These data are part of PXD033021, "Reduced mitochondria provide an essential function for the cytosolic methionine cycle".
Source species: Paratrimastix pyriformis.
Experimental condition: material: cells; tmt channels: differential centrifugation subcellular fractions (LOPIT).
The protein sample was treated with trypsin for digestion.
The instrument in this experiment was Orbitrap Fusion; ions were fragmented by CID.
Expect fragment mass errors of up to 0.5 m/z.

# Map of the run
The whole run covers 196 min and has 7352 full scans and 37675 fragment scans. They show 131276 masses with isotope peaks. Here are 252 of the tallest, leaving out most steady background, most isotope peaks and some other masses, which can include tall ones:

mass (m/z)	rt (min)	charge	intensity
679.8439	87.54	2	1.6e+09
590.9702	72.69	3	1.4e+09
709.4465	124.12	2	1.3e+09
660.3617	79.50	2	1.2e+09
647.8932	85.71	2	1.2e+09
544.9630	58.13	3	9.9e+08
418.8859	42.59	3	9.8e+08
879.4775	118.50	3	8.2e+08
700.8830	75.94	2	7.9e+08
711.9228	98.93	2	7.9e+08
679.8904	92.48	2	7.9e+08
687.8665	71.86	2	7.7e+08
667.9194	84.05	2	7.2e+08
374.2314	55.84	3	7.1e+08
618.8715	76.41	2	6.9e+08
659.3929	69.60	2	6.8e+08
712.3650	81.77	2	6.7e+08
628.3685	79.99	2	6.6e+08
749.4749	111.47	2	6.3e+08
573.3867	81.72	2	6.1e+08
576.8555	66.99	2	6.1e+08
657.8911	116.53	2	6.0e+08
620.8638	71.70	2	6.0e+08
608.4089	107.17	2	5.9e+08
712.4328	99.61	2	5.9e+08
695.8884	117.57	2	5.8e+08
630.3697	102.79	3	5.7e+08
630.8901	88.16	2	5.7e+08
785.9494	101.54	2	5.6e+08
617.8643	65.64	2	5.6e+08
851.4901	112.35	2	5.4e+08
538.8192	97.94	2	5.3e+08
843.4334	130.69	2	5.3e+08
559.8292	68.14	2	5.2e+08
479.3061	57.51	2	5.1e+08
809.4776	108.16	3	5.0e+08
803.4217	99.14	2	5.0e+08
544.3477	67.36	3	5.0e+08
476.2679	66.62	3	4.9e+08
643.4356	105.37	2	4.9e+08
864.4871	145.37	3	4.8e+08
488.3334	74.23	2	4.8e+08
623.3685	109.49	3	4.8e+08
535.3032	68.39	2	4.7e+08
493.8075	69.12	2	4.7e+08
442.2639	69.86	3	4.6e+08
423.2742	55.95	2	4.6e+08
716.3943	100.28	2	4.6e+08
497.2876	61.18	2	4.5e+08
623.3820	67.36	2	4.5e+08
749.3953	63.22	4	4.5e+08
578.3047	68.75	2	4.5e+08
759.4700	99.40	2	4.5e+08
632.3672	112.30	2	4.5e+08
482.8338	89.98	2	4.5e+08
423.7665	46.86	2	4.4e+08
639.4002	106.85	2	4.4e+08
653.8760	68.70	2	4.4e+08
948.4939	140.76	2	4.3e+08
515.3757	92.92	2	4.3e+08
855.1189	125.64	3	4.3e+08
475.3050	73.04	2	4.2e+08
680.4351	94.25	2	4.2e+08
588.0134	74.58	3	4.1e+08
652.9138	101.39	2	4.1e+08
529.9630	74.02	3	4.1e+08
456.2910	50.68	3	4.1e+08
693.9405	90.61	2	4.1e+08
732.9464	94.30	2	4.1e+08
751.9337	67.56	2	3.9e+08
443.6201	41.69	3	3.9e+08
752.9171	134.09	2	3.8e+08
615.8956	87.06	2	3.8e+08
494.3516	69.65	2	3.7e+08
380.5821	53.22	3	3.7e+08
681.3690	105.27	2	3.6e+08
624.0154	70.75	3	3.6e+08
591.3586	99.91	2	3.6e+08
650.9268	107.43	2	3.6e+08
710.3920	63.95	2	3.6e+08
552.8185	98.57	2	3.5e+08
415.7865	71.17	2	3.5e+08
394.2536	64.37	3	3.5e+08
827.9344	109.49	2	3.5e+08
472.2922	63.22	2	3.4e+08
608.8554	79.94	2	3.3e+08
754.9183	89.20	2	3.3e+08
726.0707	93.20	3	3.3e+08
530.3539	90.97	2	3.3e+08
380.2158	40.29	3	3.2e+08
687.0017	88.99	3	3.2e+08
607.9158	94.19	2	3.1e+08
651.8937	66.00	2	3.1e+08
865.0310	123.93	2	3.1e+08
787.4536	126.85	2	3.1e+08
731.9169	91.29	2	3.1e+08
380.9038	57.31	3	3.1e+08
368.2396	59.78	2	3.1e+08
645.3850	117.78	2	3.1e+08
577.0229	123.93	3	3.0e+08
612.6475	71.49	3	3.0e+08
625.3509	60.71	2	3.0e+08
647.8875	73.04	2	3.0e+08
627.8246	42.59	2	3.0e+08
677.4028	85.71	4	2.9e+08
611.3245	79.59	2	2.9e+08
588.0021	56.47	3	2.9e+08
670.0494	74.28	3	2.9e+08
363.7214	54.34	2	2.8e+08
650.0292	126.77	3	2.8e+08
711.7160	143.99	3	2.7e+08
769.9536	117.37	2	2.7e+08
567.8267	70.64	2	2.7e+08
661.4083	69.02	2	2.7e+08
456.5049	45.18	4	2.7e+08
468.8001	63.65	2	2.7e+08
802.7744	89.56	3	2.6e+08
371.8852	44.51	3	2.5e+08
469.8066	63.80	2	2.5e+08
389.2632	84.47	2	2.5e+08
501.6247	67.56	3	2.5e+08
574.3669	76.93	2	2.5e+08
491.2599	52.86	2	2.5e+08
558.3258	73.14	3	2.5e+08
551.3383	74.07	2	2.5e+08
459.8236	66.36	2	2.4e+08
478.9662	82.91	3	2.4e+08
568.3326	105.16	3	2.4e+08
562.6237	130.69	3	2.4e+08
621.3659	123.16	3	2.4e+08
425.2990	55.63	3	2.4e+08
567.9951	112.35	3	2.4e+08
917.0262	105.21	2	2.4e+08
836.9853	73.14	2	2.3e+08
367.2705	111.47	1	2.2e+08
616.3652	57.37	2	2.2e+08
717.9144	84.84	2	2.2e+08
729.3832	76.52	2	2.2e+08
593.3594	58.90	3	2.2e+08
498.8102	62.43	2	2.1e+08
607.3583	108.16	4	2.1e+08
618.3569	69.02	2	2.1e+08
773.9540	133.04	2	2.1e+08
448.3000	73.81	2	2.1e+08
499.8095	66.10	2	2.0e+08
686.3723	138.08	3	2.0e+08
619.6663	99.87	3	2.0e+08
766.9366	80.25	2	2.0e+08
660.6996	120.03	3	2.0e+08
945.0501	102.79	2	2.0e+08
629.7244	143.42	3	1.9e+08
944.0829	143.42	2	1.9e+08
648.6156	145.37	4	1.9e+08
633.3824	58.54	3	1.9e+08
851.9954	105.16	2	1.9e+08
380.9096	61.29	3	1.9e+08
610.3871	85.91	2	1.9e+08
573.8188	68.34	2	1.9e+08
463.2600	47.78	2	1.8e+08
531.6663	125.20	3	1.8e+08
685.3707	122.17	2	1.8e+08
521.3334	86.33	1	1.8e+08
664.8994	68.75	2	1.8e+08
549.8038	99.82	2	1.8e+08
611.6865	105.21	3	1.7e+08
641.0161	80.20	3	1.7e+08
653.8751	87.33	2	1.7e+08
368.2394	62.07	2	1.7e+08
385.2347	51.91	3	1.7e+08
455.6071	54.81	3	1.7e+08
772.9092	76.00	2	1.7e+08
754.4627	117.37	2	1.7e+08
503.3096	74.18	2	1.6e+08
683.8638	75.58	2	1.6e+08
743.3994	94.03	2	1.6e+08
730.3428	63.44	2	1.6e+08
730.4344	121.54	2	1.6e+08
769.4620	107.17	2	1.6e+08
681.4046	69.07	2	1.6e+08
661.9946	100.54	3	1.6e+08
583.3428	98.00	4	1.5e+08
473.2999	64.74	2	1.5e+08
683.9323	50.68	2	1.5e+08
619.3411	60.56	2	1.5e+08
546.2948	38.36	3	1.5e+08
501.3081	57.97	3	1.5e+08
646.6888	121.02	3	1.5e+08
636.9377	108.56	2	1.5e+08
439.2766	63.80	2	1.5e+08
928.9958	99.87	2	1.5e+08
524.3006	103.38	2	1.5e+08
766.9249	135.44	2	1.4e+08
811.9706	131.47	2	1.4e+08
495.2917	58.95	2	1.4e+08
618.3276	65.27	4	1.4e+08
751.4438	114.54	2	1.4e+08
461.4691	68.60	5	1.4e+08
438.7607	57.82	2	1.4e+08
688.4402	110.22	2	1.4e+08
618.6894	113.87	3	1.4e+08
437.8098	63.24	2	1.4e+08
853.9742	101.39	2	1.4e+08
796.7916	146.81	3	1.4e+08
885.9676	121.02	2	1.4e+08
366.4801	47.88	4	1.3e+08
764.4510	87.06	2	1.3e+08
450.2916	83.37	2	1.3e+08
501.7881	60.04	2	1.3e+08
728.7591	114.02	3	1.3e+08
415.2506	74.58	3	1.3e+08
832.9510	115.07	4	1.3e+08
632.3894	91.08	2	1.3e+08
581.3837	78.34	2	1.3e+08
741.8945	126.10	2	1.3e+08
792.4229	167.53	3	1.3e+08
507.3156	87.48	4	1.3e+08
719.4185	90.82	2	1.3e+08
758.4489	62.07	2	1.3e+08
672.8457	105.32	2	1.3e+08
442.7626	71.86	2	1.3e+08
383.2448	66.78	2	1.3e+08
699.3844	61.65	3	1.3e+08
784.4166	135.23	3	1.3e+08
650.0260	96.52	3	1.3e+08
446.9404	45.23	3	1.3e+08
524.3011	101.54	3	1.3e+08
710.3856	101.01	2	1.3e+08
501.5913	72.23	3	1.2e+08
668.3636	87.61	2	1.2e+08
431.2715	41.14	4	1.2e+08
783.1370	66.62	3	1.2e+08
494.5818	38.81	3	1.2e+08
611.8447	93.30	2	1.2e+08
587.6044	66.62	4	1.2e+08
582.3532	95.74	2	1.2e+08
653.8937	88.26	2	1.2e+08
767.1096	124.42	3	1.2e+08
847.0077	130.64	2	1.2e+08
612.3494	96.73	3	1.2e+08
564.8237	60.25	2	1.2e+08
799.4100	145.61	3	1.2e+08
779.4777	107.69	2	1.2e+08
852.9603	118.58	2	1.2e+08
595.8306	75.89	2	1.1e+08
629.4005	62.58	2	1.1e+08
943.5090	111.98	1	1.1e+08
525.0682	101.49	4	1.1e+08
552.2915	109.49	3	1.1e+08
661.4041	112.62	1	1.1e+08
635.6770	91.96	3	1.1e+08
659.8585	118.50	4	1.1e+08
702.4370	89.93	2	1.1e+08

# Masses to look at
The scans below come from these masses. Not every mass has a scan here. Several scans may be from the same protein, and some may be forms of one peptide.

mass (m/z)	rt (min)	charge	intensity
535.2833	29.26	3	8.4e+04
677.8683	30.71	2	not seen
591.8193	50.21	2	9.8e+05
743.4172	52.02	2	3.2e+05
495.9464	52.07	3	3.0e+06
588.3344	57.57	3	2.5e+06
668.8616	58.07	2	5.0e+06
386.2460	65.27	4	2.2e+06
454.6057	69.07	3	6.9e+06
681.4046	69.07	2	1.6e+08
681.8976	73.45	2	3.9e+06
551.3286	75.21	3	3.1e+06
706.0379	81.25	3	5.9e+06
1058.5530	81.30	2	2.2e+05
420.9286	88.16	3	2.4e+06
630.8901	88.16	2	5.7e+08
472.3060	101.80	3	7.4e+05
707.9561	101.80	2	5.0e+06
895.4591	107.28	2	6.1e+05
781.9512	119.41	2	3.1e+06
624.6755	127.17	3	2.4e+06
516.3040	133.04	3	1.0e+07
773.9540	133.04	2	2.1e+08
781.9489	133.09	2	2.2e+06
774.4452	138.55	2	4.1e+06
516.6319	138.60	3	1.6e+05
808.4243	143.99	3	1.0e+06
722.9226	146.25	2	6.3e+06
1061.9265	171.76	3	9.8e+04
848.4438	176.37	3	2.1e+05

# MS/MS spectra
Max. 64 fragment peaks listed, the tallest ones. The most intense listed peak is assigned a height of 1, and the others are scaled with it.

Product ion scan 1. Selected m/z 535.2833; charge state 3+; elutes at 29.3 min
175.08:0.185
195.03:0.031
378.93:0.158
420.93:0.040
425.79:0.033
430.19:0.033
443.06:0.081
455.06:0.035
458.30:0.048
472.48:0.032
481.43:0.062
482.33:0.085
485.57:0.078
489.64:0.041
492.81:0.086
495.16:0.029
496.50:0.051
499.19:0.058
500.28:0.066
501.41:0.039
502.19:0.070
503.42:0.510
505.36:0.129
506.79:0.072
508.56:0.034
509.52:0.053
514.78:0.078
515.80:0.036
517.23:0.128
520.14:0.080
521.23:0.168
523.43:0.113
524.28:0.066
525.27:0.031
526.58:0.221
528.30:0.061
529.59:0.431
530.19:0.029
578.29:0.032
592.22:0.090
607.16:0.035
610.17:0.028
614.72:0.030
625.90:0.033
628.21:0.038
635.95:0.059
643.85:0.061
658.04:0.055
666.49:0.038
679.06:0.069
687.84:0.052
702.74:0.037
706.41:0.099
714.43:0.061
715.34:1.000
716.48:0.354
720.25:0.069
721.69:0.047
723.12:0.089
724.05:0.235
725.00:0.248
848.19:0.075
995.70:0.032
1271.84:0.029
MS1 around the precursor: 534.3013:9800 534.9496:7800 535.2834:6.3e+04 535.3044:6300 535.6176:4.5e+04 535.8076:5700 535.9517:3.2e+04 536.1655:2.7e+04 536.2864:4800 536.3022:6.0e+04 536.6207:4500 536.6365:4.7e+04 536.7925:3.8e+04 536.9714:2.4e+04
Assigned peaks: y1 175.08, y5 505.36, y6 592.22, y7 720.25, b2 499.19, b4++ 378.93, b5++ 443.06, b6++ 506.79, b10++ 658.04, b11++ 715.34, y4-H2O 430.19, b2-NH3 482.33, b11-H2O++ 706.41, p-H2O+++ 529.59
Putative peptide: [+229.1629]-LRQEQQSGGTDR (confident)

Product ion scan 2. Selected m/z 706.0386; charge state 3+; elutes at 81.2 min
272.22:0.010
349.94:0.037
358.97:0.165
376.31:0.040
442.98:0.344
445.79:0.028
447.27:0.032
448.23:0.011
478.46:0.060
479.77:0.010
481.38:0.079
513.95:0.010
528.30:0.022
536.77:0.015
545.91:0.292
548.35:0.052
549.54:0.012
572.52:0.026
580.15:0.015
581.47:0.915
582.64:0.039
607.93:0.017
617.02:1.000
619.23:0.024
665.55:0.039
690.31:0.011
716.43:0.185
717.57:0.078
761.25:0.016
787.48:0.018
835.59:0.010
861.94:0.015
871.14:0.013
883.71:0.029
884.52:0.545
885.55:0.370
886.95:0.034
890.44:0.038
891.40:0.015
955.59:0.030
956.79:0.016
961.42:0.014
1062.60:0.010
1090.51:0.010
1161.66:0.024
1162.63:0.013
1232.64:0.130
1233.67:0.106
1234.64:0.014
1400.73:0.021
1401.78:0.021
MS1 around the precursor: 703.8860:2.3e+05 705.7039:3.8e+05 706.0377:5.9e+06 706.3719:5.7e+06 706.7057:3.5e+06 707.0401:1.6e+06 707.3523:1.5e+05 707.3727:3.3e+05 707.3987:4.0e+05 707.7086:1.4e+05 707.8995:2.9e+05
Assigned peaks: y1 376.31, y2 447.27, y3 548.35, y5 716.43, y5++ 358.97, y6 787.48, y7 884.52, y7++ 442.98, y8 955.59, y8++ 478.46, b4 690.31, b6 890.44, b6++ 445.79, b7 961.42, b7++ 481.38, b8 1090.51, b8++ 545.91, b9 1161.66, b9++ 581.47, b10 1232.64, b10++ 617.02, b11++ 665.55, b12 1400.73, y2 M+1 448.23, y3 M+1 549.54, y5 M+1 717.57, y7 M+1 885.55, b6 M+1 891.40, y8 M+1 956.79, b9 M+1 1162.63, b10 M+1 1233.67, b12 M+1 1401.78
Putative peptide: [+229.1629]-MEAEAEAEAAPAPATAK[+229.1629] (confident)

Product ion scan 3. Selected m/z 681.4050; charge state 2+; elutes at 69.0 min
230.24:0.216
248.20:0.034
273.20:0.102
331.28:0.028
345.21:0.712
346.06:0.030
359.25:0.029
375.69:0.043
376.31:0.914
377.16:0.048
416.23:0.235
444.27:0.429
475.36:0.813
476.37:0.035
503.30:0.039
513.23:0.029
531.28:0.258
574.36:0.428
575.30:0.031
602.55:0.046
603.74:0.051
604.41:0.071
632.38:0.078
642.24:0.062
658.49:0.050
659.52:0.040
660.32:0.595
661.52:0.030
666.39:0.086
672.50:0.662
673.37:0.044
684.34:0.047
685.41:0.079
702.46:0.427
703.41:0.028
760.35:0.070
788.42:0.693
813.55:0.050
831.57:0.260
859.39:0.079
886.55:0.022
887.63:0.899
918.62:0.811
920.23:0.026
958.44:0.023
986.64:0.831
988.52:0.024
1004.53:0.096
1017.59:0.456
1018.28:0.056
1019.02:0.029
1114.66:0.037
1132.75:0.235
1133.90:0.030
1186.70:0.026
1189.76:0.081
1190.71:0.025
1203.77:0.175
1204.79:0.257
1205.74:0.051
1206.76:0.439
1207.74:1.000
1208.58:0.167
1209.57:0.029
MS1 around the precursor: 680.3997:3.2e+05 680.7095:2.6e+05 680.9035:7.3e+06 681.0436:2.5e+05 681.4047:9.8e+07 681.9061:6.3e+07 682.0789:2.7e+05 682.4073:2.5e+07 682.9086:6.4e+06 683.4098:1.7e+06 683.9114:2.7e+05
Assigned peaks: y1 376.31, y2 475.36, y3 574.36, y4 702.46, y5 831.57, y6 918.62, y7 1017.59, b1 345.21, b2 444.27, b3 531.28, b4 660.32, b5 788.42, b6 887.63, b7 986.64, y1-NH3 359.25, y4-NH3 685.41, y5-H2O 813.55, b3-H2O 513.23, a3 503.30, a4 632.38, a2 or y5++ 416.23, p-H2O++ 672.50, y1 M+1 377.16, y2 M+1 476.37, y3 M+1 575.30, y4 M+1 703.41
Putative peptide: [+229.1629]-DVSEQVVK[+229.1629] (confident)

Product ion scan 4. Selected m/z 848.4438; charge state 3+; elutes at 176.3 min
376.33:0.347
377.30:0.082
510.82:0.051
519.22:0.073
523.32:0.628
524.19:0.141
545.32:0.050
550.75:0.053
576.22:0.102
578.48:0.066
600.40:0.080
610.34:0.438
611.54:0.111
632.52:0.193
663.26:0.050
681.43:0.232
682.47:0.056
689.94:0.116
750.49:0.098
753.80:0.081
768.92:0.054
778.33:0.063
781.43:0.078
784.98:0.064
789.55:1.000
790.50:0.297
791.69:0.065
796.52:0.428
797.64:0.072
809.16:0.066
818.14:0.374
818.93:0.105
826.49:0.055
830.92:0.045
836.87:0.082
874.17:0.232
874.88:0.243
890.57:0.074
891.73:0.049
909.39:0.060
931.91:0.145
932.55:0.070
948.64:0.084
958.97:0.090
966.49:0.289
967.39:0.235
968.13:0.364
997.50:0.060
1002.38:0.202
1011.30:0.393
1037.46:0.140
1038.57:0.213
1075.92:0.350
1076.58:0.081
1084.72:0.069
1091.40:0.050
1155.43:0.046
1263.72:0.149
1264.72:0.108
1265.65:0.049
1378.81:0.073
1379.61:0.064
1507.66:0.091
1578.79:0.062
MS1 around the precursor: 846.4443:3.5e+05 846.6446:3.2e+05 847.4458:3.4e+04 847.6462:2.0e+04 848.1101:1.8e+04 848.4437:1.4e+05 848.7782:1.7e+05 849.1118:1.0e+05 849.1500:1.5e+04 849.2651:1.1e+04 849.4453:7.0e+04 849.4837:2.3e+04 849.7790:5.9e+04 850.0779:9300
Assigned peaks: y1 376.33, y2 523.32, y3 610.34, y4 681.43, y5 796.52, y6 909.39, y7 966.49, b3 545.32, b6 890.57, b9 1263.72, b9++ 632.52, b10 1378.81, b10++ 689.94, b13++ 818.14, b14++ 874.88, b15++ 931.91, b17++ 1011.30, b18++ 1084.72, y4-H2O 663.26, y5-H2O 778.33, y7-H2O 948.64, b18-H2O++ 1075.92, b11++ or y12++ 753.80, b12++ or b5 789.55, b16-H2O++ or b16-NH3++ 958.97, b7 or y8 1037.46, y1 M+1 377.30, y2 M+1 524.19, y4 M+1 682.47, y5 M+1 797.64, b6 M+1 891.73, b9 M+1 1264.72, b10 M+1 1379.61
Putative peptide: [+229.1629]-ADELMTM[+15.9949]LLDQAGLDASFK[+229.1629] (tentative); else [+229.1629]-ADELM[+15.9949]TMLLDQAGLDASFK[+229.1629] (tentative)
Localization is not certain.

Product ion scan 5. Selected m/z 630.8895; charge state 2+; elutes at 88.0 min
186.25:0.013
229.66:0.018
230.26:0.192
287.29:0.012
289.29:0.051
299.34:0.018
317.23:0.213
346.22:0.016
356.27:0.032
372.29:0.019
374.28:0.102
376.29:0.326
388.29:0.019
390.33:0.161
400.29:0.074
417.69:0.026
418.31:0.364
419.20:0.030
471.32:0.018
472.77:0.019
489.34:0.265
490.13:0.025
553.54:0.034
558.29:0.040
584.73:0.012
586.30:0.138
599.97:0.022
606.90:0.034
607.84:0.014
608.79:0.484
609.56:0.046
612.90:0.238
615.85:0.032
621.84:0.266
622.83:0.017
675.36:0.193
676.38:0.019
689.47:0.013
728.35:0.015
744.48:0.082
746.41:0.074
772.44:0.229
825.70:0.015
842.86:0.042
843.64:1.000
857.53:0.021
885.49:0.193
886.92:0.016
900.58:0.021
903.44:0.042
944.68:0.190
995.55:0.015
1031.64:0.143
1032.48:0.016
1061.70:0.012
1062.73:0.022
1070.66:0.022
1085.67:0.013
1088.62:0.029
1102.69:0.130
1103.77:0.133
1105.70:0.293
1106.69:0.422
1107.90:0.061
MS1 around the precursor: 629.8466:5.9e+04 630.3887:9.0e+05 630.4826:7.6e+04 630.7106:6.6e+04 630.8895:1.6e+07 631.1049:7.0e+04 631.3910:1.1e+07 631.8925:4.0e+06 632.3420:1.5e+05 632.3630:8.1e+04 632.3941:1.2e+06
Assigned peaks: y1 376.29, y2 489.34, y3 675.36, y4 746.41, y5 843.64, y6 944.68, b1 317.23, b2 418.31, b4 586.30, b5 772.44, b6 885.49, b2-H2O 400.29, a1 289.29, a2 390.33, a4 558.29, a5 744.48, a6 857.53, p-H2O++ 621.84, b2 M+1 419.20, y3 M+1 676.38
Putative peptide: [+229.1629]-STPAWLK[+229.1629] (confident)

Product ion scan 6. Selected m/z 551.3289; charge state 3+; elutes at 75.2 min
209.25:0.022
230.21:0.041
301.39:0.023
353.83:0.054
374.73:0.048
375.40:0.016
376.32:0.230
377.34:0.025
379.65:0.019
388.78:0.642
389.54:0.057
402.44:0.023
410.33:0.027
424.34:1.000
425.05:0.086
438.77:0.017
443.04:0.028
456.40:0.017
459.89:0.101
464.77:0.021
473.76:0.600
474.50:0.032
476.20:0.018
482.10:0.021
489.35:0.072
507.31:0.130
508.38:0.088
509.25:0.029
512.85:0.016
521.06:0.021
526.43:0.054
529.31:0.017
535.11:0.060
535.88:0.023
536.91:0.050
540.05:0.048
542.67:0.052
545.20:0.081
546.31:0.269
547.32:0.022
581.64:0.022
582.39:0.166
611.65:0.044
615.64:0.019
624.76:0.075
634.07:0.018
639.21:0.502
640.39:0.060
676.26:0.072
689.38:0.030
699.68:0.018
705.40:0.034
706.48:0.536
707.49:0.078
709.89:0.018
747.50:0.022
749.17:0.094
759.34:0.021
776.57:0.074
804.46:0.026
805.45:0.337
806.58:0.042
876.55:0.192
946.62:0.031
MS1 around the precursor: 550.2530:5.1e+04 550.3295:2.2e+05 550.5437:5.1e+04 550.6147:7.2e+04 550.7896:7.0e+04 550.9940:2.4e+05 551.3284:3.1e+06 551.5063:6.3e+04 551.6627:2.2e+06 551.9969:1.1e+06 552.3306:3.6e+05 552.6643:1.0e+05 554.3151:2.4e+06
Assigned peaks: y1 376.32, y2 489.35, y3 546.31, y4 706.48, y5 805.45, y6 876.55, y7++ 507.31, b1 301.39, b4 526.43, b6 776.57, b6++ 388.78, b7++ 424.34, b8 946.62, b8++ 473.76, b10++ 582.39, b11++ 639.21, y4-NH3 689.38, y1 M+1 377.34, y3 M+1 547.32, y4 M+1 707.49, y5 M+1 806.58
Putative peptide: [+229.1629]-APGALHAVC[+57.0215]GIK[+229.1629] (confident)

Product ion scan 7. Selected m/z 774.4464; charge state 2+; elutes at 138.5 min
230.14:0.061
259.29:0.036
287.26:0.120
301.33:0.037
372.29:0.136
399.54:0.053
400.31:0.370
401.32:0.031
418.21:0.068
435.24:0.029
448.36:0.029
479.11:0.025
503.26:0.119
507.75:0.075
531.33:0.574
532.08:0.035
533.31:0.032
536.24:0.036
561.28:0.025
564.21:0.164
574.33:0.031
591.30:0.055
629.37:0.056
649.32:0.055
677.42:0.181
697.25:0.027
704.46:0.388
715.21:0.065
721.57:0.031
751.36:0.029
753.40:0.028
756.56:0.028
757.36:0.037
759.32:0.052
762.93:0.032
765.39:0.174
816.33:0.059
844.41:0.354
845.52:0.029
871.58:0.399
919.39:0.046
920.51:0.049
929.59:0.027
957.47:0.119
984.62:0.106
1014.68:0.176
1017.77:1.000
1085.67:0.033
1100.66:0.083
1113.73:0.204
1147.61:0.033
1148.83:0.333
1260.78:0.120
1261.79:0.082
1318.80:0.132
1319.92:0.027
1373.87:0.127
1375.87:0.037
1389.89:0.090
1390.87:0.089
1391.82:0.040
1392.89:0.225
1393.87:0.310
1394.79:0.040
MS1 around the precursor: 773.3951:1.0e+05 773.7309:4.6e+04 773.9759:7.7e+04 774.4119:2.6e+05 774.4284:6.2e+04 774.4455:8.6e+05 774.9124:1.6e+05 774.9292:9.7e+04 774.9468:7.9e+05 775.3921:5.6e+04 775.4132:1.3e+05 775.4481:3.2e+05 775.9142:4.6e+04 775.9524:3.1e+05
Assigned peaks: y3 435.24, y5 591.30, y6 704.46, y8 920.51, y9 1017.77, y10 1148.83, b1 287.26, b2 400.31, b3 531.33, b6 844.41, b7 957.47, b8 1014.68, b9 1113.73, b10 1260.78, b11 1373.87, y5-NH3 574.33, a1 259.29, a2 372.29, a3 503.26, a7 929.59, a9 1085.67, p-H2O++ 765.39, b2 M+1 401.32, b6 M+1 845.52
Putative peptide: [+229.1629]-GLMPSQ[+0.9840]IGVFLR (confident)

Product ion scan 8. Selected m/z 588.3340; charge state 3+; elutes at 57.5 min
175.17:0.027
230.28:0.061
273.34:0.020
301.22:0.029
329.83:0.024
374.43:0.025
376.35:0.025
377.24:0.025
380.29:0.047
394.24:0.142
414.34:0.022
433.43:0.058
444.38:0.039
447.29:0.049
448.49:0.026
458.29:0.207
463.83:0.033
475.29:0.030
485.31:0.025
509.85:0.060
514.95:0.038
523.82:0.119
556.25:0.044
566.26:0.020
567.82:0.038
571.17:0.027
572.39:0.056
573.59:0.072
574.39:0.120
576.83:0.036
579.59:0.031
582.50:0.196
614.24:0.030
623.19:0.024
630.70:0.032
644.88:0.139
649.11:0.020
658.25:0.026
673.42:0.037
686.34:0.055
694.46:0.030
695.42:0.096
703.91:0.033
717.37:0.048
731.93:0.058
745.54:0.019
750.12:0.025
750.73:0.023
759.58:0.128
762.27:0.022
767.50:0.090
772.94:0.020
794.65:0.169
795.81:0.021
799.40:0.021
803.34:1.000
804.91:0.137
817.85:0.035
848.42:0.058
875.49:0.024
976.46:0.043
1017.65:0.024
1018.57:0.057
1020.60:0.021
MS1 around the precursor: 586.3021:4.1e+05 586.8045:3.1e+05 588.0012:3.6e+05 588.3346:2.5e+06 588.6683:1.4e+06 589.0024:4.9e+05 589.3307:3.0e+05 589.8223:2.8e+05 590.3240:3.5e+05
Assigned peaks: y1 175.17, y4 475.29, y6 717.37, y7 848.42, y8 976.46, y10++ 731.93, b1 301.22, b3++ 394.24, b5++ 523.82, b7++ 644.88, b8++ 695.42, b10++ 794.65, a1 273.34, b4++ or y4-NH3 458.29, b9++ or a3 759.58, p-H2O+++ 582.50
Putative peptide: [+229.1629]-AK[+229.1629]EQMELTQAR (confident)

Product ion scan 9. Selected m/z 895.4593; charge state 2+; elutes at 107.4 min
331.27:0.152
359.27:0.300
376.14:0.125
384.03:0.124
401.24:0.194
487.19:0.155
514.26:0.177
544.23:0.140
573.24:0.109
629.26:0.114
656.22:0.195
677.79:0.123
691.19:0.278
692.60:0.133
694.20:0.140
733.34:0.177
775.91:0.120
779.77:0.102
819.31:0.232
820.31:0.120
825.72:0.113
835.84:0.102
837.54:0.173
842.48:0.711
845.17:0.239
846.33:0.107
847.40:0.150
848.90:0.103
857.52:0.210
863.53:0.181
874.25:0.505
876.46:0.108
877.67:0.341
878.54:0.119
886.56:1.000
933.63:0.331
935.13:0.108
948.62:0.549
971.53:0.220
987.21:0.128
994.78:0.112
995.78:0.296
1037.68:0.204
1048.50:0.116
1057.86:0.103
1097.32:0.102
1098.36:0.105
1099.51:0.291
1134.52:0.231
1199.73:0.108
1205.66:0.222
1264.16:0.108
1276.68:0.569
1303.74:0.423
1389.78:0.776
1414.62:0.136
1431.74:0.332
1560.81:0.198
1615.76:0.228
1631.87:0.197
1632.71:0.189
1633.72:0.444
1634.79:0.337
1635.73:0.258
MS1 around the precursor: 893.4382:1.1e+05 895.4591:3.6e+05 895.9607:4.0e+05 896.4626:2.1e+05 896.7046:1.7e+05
Assigned peaks: y3 401.24, y4 514.26, y6 656.22, y7 842.48, y8 971.53, y9 1099.51, y11 1303.74, y12 1431.74, b1 359.27, b2 487.19, b3 544.23, b4 691.19, b5 819.31, b6 948.62, b7 1134.52, b8 1205.66, b9 1276.68, b10 1389.78, b12 1615.76, y12-NH3 1414.62, a1 331.27, p-H2O++ 886.56, b5 M+1 820.31
Putative peptide: [+229.1629]-EQGFQEWAALPER (confident)

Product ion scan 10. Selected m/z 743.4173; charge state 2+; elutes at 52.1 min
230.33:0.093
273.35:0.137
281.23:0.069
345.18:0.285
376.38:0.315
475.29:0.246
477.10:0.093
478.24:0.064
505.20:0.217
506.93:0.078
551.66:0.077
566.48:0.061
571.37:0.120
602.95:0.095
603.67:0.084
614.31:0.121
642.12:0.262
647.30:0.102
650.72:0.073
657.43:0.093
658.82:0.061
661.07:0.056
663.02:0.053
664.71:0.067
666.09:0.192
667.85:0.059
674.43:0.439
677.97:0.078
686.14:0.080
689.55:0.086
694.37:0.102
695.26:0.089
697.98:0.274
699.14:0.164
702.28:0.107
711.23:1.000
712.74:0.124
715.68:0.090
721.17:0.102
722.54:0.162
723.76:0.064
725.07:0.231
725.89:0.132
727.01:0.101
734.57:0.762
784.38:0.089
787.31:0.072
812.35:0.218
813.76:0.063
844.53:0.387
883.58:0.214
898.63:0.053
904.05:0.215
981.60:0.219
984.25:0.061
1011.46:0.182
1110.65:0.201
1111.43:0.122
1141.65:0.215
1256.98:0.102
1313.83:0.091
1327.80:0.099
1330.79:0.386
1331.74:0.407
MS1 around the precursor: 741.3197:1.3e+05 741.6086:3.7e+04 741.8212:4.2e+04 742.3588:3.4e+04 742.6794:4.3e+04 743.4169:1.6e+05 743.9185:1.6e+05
Assigned peaks: y1 376.38, y2 475.29, y4 674.43, y6 844.53, y7 981.60, y8 1141.65, y8++ 571.37, b1 345.18, b2 505.20, b5 812.35, b7 1011.46, b8 1110.65, y4-NH3 657.43, a2 477.10, a3 614.31, a5 784.38, p-H2O++ 734.57
Putative peptide: [+229.1629]-DC[+57.0215]HGIAQVK[+229.1629] (confident)

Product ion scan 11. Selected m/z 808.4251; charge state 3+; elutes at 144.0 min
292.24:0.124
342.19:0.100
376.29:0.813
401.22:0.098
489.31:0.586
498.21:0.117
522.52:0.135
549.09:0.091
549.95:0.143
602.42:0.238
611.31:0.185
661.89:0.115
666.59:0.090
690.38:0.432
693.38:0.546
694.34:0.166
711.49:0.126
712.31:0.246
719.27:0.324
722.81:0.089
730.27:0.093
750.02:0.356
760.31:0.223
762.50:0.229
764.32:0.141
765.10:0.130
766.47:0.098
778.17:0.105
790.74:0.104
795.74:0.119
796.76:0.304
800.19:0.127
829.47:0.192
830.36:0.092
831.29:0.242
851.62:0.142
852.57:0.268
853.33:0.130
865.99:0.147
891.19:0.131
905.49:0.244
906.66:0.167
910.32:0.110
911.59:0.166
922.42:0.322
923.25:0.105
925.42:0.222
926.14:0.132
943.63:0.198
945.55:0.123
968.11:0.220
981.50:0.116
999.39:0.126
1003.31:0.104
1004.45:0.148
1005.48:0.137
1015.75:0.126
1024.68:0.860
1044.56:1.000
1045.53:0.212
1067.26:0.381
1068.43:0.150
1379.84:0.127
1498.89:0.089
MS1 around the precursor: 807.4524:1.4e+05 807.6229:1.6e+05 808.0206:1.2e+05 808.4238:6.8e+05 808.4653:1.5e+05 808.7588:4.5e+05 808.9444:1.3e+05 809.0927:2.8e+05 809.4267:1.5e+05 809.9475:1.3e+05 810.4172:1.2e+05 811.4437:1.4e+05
Assigned peaks: y1 376.29, y2 489.31, y3 602.42, y4 762.50, y5 925.42, y9 1379.84, y9++ 690.38, b5 719.27, b7 945.55, b8 1044.56, b11++ 693.38, b12++ 750.02, b13++ 831.29, b14++ 911.59, b15++ 968.11, b16++ 1024.68, y15-H2O++ 981.50, b8 M+1 1045.53
Putative peptide: [+229.1629]-VN[+0.9840]GM[+15.9949]APEVPEDIYC[+57.0215]LIK[+229.1629] (fairly confident)

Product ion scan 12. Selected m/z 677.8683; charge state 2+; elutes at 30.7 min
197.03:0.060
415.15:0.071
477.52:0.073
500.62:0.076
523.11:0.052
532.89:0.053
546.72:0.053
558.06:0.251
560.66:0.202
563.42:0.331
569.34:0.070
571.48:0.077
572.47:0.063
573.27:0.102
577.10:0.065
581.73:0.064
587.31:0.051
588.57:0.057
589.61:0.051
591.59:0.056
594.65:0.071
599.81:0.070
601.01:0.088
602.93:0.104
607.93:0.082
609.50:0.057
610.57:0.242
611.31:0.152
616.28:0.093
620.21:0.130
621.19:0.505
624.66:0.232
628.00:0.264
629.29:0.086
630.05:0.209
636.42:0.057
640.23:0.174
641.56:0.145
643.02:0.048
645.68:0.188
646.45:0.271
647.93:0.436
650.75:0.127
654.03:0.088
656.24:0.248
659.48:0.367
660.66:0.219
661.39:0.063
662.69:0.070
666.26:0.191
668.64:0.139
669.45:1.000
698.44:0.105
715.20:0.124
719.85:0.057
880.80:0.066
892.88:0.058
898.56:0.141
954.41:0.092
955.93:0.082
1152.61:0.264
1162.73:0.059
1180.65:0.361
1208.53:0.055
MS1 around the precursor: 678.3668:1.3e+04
Assigned peaks: no assignments
Putative peptide: not identified

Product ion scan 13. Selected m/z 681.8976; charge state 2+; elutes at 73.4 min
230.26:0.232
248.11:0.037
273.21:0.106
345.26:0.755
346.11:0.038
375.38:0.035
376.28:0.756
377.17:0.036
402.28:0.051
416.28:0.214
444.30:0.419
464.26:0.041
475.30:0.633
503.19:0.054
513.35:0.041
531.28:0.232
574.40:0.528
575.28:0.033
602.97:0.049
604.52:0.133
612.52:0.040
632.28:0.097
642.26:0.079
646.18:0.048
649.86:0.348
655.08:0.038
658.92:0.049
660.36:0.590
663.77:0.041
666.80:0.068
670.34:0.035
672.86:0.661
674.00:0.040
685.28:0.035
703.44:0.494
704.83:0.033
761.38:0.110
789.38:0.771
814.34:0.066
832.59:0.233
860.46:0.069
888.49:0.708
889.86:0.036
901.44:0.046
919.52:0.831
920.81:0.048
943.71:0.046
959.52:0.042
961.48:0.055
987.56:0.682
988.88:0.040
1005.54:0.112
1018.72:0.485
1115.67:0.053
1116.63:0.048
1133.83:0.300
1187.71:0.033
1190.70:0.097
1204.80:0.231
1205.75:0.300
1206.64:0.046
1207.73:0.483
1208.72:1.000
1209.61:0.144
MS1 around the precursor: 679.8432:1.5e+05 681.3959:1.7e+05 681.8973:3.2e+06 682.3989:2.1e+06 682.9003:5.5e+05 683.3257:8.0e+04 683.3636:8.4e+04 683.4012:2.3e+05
Against scan 3, the neutral mass is about 0.99 Da heavier. Shared peaks include scan 3's b1, b2, b3, b4, y1, y2 and y3.
Assigned peaks: y1 376.28, y2 475.30, y3 574.40, y4 703.44, y5 832.59, y6 919.52, y7 1018.72, b1 345.26, b2 444.30, b3 531.28, b4 660.36, b5 789.38, b6 888.49, b7 987.56, y6-H2O 901.44, b3-H2O 513.35, b4-H2O 642.26, a2 416.28, a4 632.28, a5 761.38, a6 860.46, a7 959.52, p-H2O++ 672.86, y1 M+1 377.17, y3 M+1 575.28
Putative peptide: [+229.1629]-DVSEQ[+0.9840]VVK[+229.1629] (confident)

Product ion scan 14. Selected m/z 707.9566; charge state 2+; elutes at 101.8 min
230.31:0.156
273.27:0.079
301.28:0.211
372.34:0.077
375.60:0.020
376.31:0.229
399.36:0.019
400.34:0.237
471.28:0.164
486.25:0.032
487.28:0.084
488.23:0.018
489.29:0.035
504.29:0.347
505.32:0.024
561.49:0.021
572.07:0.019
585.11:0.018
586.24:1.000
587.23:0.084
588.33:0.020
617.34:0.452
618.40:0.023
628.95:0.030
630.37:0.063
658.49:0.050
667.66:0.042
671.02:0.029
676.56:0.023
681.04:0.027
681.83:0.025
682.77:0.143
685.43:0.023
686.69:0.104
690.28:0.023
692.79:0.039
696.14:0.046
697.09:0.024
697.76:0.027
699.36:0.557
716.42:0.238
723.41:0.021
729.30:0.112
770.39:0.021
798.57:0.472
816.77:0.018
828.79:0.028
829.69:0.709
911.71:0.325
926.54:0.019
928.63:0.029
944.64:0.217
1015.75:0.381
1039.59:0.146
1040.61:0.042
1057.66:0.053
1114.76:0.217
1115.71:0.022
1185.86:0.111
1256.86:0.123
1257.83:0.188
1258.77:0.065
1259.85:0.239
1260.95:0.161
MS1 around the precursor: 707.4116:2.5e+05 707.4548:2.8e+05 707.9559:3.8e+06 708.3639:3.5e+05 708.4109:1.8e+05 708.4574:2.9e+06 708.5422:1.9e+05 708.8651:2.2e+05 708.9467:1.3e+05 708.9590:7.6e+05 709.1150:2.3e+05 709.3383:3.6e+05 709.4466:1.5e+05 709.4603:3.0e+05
Assigned peaks: y1 376.31, y2 504.29, y3 617.34, y4 716.42, y5 829.69, y6 944.64, y7 1015.75, y8 1114.76, b1 301.28, b2 400.34, b3 471.28, b4 586.24, b6 798.57, b7 911.71, b8 1039.59, y2-H2O 486.25, y2-NH3 487.28, y6-H2O 926.54, a1 273.27, a2 372.34, y2-NH3 M+1 488.23, y2 M+1 505.32, b4 M+1 587.23, y3 M+1 618.40, b8 M+1 1040.61, y8 M+1 1115.71
Putative peptide: [+229.1629]-AVADIVIQK[+229.1629] (confident)

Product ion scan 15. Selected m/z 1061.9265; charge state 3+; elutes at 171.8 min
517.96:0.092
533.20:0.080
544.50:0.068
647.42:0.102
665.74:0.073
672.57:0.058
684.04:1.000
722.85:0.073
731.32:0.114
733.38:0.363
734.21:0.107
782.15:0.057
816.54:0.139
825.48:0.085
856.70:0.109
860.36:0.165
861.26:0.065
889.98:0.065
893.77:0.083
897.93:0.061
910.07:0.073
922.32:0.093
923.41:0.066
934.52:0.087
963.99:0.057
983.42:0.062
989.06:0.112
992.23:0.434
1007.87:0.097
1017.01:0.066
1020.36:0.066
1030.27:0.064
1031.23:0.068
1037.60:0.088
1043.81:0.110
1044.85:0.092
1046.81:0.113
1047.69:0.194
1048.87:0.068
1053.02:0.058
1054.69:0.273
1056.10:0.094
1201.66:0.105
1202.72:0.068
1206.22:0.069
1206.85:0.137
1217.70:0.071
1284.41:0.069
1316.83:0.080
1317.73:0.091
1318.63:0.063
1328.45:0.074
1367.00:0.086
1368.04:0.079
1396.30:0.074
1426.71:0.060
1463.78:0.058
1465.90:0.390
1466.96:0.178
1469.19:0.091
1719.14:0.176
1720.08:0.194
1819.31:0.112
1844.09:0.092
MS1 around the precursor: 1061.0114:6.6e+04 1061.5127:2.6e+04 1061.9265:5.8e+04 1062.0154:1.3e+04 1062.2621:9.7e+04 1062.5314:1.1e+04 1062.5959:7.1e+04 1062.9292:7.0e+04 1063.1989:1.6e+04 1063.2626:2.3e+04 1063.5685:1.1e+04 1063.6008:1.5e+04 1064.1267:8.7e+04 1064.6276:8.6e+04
Assigned peaks: y6 731.32, y9 1054.69, y10 1201.66, y11 1316.83, y12 1463.78, y15 1719.14, y15++ 860.36, b7 1367.00, b7++ 684.04, b8 1465.90, b8++ 733.38, b9++ 782.15, b12++ 934.52, b13++ 992.23, y9-NH3 1037.60, b10++ or b3-H2O 825.48, p-H2O+++ 1056.10, y10 M+1 1202.72, b7 M+1 1368.04, b8 M+1 1466.96, y15 M+1 1720.08
Putative peptide: [+229.1629]-K[+229.1629]QQFNFDVPSAFDFPLLLTTLQR (fairly confident)

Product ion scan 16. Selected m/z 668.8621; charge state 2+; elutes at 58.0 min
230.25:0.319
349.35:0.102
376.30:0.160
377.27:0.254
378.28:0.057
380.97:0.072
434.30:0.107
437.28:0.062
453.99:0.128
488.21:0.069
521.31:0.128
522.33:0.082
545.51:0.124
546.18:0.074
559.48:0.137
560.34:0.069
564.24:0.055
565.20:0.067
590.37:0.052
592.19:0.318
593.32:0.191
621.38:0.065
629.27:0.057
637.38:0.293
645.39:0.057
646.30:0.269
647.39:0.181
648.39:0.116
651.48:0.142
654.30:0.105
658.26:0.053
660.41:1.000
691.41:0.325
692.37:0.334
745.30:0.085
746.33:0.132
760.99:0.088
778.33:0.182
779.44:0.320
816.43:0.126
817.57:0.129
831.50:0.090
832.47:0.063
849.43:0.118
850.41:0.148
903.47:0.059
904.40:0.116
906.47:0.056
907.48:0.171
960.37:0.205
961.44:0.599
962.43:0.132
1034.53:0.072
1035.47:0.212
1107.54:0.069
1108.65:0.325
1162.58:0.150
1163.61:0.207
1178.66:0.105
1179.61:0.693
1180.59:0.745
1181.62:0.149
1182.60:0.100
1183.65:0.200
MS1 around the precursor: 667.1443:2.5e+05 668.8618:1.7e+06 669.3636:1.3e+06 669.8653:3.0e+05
Assigned peaks: y4 488.21, y5 559.48, y6 646.30, y7 745.30, y8 816.43, y9 903.47, y10 960.37, b1 377.27, b2 434.30, b3 521.31, b4 592.19, b5 691.41, b6 778.33, b7 849.43, b8 906.47, b9 1034.53, b10 1162.58, y6-NH3 629.27, b7-H2O 831.50, a1 349.35, a4 564.24, b1 M+1 378.28
Putative peptide: [+229.1629]-FGSAVSAGQQR (confident)

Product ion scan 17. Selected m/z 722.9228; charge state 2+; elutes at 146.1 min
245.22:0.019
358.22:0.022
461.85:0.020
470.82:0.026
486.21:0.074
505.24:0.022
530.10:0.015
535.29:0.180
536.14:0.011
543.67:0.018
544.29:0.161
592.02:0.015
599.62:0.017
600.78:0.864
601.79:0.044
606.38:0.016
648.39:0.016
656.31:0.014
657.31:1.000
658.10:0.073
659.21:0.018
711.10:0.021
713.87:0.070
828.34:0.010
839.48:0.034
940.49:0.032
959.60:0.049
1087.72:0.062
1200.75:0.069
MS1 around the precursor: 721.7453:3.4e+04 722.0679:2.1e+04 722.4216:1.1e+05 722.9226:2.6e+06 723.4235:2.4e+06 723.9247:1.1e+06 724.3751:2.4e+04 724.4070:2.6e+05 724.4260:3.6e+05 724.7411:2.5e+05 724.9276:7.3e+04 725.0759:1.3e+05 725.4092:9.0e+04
Assigned peaks: y2 245.22, y4 505.24, y8 959.60, b3 486.21, b6 839.48, b7 940.49, b9 1200.75, y9-H2O++ 535.29, b8++ or y9++ 544.29, p-H2O++ 713.87
Putative peptide: [+229.1629]-GAQPQQTFLLL (fairly confident)

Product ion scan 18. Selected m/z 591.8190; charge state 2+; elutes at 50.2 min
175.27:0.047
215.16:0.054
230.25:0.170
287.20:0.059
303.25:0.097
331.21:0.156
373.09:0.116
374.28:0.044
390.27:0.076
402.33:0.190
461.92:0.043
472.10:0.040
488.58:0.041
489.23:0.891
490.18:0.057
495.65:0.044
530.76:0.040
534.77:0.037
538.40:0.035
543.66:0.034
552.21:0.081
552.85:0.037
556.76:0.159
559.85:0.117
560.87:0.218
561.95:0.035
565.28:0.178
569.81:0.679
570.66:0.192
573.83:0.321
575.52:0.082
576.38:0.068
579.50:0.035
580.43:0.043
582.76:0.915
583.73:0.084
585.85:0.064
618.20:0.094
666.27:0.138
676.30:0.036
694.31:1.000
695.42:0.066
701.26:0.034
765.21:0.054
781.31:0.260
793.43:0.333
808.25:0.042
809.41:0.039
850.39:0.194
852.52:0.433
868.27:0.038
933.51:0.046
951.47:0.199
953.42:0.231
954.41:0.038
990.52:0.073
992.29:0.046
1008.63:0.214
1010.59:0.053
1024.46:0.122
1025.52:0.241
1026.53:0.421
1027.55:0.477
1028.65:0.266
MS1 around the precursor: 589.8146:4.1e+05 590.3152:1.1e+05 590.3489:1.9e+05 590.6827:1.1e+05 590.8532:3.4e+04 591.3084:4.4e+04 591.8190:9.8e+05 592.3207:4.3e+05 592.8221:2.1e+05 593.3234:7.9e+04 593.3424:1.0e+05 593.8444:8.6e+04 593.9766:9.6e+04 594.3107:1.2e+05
Assigned peaks: y4 390.27, y5 489.23, y6 618.20, y7 781.31, y8 852.52, b1 331.21, b2 402.33, b3 565.28, b4 694.31, b5 793.43, b6 850.39, b7 951.47, b8 1008.63, y2-NH3 215.16, y4-NH3 373.09, b4-H2O 676.30, b7-H2O 933.51, b8-H2O 990.52, a1 303.25, p-H2O++ 582.76, y5 M+1 490.18, b4 M+1 695.42
Putative peptide: [+229.1629]-TAYEVGTGR (confident)

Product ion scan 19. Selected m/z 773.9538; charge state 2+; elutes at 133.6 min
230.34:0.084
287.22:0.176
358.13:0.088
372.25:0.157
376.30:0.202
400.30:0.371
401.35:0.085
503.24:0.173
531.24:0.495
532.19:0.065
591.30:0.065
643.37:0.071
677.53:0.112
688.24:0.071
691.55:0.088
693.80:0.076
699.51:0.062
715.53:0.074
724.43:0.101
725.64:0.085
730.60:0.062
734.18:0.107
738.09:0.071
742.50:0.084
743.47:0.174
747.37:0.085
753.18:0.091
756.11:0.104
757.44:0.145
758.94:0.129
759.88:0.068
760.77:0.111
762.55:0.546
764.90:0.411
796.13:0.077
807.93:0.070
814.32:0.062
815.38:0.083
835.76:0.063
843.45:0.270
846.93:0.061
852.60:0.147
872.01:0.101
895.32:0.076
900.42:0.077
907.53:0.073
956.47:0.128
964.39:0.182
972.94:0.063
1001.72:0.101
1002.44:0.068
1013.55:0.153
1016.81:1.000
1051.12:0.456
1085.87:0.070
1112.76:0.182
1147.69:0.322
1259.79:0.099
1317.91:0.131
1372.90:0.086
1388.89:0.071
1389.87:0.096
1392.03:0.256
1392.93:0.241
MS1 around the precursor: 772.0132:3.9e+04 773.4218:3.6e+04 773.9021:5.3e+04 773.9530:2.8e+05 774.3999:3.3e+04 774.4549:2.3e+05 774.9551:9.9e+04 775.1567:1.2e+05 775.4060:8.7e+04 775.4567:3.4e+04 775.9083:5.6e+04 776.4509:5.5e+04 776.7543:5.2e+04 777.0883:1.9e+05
Compared with scan 7, this peptide measures about 0.99 Da lighter. The peaks in common include scan 7's b1, b2, b3 and y5.
Assigned peaks: y5 591.30, y9 1016.81, y10 1147.69, b1 287.22, b2 400.30, b3 531.24, b5 715.53, b6 843.45, b7 956.47, b8 1013.55, b9 1112.76, b10 1259.79, b11 1372.90, a2 372.25, a3 503.24, p-H2O++ 764.90, b2 M+1 401.35, b3 M+1 532.19
Putative peptide: [+229.1629]-GLMPSQIGVFLR (confident)

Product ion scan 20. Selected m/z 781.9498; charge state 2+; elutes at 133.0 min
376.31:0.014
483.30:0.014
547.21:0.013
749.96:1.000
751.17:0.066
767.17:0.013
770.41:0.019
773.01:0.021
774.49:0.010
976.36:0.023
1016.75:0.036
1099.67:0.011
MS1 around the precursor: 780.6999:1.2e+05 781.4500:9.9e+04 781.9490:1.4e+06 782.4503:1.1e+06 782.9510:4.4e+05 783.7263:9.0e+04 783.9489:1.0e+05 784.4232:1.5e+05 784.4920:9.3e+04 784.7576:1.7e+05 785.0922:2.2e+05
Assigned peaks: y9 1016.75, p-H2O++ 773.01
Putative peptide: [+229.1629]-GLM[+15.9949]PSQIGVFLR (tentative)

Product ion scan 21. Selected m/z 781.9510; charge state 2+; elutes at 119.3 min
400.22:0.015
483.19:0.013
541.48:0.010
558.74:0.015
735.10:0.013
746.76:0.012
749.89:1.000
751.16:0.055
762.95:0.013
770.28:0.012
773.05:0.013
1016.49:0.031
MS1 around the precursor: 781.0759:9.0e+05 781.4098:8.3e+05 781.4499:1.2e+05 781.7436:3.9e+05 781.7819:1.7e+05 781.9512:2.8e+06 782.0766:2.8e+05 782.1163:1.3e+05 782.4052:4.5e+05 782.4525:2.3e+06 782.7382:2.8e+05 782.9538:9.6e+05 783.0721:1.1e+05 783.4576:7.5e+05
Assigned peaks: y9 1016.49
Putative peptide: [+229.1629]-GLM[+15.9949]PSQIGVFLR (tentative)

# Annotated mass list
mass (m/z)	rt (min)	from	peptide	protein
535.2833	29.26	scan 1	[+229.1629]-LRQEQQSGGTDR	Uncharacterized protein (A0ABQ8UR10)
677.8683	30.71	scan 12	unknown	-
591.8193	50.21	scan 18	[+229.1629]-TAYEVGTGR	NADPH--hemoprotein reductase (A0ABQ8USJ2)
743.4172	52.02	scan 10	[+229.1629]-DC[+57.0215]HGIAQVK[+229.1629]	40S ribosomal protein S13 (A0ABQ8V238)
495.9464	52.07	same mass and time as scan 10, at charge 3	[+229.1629]-DC[+57.0215]HGIAQVK[+229.1629]	40S ribosomal protein S13 (A0ABQ8V238)
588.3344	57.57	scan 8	[+229.1629]-AK[+229.1629]EQMELTQAR	Uncharacterized protein (A0ABQ8UR10)
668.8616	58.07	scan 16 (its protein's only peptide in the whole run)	[+229.1629]-FGSAVSAGQQR	WW domain-containing protein (A0ABQ8UL73) (rests on one peptide)
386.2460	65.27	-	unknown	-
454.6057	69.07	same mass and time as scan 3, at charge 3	[+229.1629]-DVSEQVVK[+229.1629]	40S ribosomal protein S13 (A0ABQ8V238)
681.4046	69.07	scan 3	[+229.1629]-DVSEQVVK[+229.1629]	40S ribosomal protein S13 (A0ABQ8V238)
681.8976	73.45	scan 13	[+229.1629]-DVSEQ[+0.9840]VVK[+229.1629]	40S ribosomal protein S13 (A0ABQ8V238)
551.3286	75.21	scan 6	[+229.1629]-APGALHAVC[+57.0215]GIK[+229.1629]	Apoptosis inhibitory 5 (A0ABQ8UMG6)
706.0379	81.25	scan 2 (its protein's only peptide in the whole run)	[+229.1629]-MEAEAEAEAAPAPATAK[+229.1629]	Protein SDA1 (A0ABQ8UTD5) (rests on one peptide)
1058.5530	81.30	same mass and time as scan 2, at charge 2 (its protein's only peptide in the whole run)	[+229.1629]-MEAEAEAEAAPAPATAK[+229.1629]	Protein SDA1 (A0ABQ8UTD5) (rests on one peptide)
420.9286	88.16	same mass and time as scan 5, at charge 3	[+229.1629]-STPAWLK[+229.1629]	40S ribosomal protein S13 (A0ABQ8V238)
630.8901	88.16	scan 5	[+229.1629]-STPAWLK[+229.1629]	40S ribosomal protein S13 (A0ABQ8V238)
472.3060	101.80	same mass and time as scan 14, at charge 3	[+229.1629]-AVADIVIQK[+229.1629]	uridine/cytidine kinase (A0ABQ8UAA0)
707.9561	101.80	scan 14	[+229.1629]-AVADIVIQK[+229.1629]	uridine/cytidine kinase (A0ABQ8UAA0)
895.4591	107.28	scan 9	[+229.1629]-EQGFQEWAALPER	NADPH--hemoprotein reductase (A0ABQ8USJ2)
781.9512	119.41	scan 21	[+229.1629]-GLM[+15.9949]PSQIGVFLR (uncertain)	40S ribosomal protein S13 (A0ABQ8V238), if the peptide is right
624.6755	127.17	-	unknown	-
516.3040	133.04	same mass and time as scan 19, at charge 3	[+229.1629]-GLMPSQIGVFLR	40S ribosomal protein S13 (A0ABQ8V238)
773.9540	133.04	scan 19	[+229.1629]-GLMPSQIGVFLR	40S ribosomal protein S13 (A0ABQ8V238)
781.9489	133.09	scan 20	[+229.1629]-GLM[+15.9949]PSQIGVFLR (uncertain)	40S ribosomal protein S13 (A0ABQ8V238), if the peptide is right
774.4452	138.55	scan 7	[+229.1629]-GLMPSQ[+0.9840]IGVFLR	40S ribosomal protein S13 (A0ABQ8V238)
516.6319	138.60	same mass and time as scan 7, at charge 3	[+229.1629]-GLMPSQ[+0.9840]IGVFLR	40S ribosomal protein S13 (A0ABQ8V238)
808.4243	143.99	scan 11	[+229.1629]-VN[+0.9840]GM[+15.9949]APEVPEDIYC[+57.0215]LIK[+229.1629]	40S ribosomal protein S13 (A0ABQ8V238)
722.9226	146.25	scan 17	[+229.1629]-GAQPQQTFLLL	Apoptosis inhibitory 5 (A0ABQ8UMG6)
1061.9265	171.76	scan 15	[+229.1629]-K[+229.1629]QQFNFDVPSAFDFPLLLTTLQR	uridine/cytidine kinase (A0ABQ8UAA0)
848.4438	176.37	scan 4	[+229.1629]-ADELMTM[+15.9949]LLDQAGLDASFK[+229.1629] (site uncertain)	Apoptosis inhibitory 5 (A0ABQ8UMG6)

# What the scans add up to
- Scans 1 and 8: 2 peptides of Uncharacterized protein (PAPYR_4181, A0ABQ8UR10). These scans cover residues 17-27 and 185-196 of its 230 residues.
- Scans 3, 5, 7, 10, 11, 13 and 19: 5 peptides of 40S ribosomal protein S13 (PAPYR_401, A0ABQ8V238). These scans cover residues 21-27, 32-39, 44-64 and 77-93 of its 151 residues. Scans 20 and 21 may belong here too.
- Scans 4, 6 and 17: 3 peptides of Apoptosis inhibitory 5 (PAPYR_4400, A0ABQ8UMG6). These scans cover residues 243-261, 359-370 and 701-711 of its 711 residues.
- Scans 9 and 18: 2 peptides of NADPH--hemoprotein reductase (PAPYR_1278, A0ABQ8USJ2). These scans cover residues 402-414 and 443-451 of its 1163 residues.
- Scans 14 and 15: 2 peptides of uridine/cytidine kinase (PAPYR_9738, A0ABQ8UAA0). These scans cover residues 187-209 and 311-319 of its 367 residues.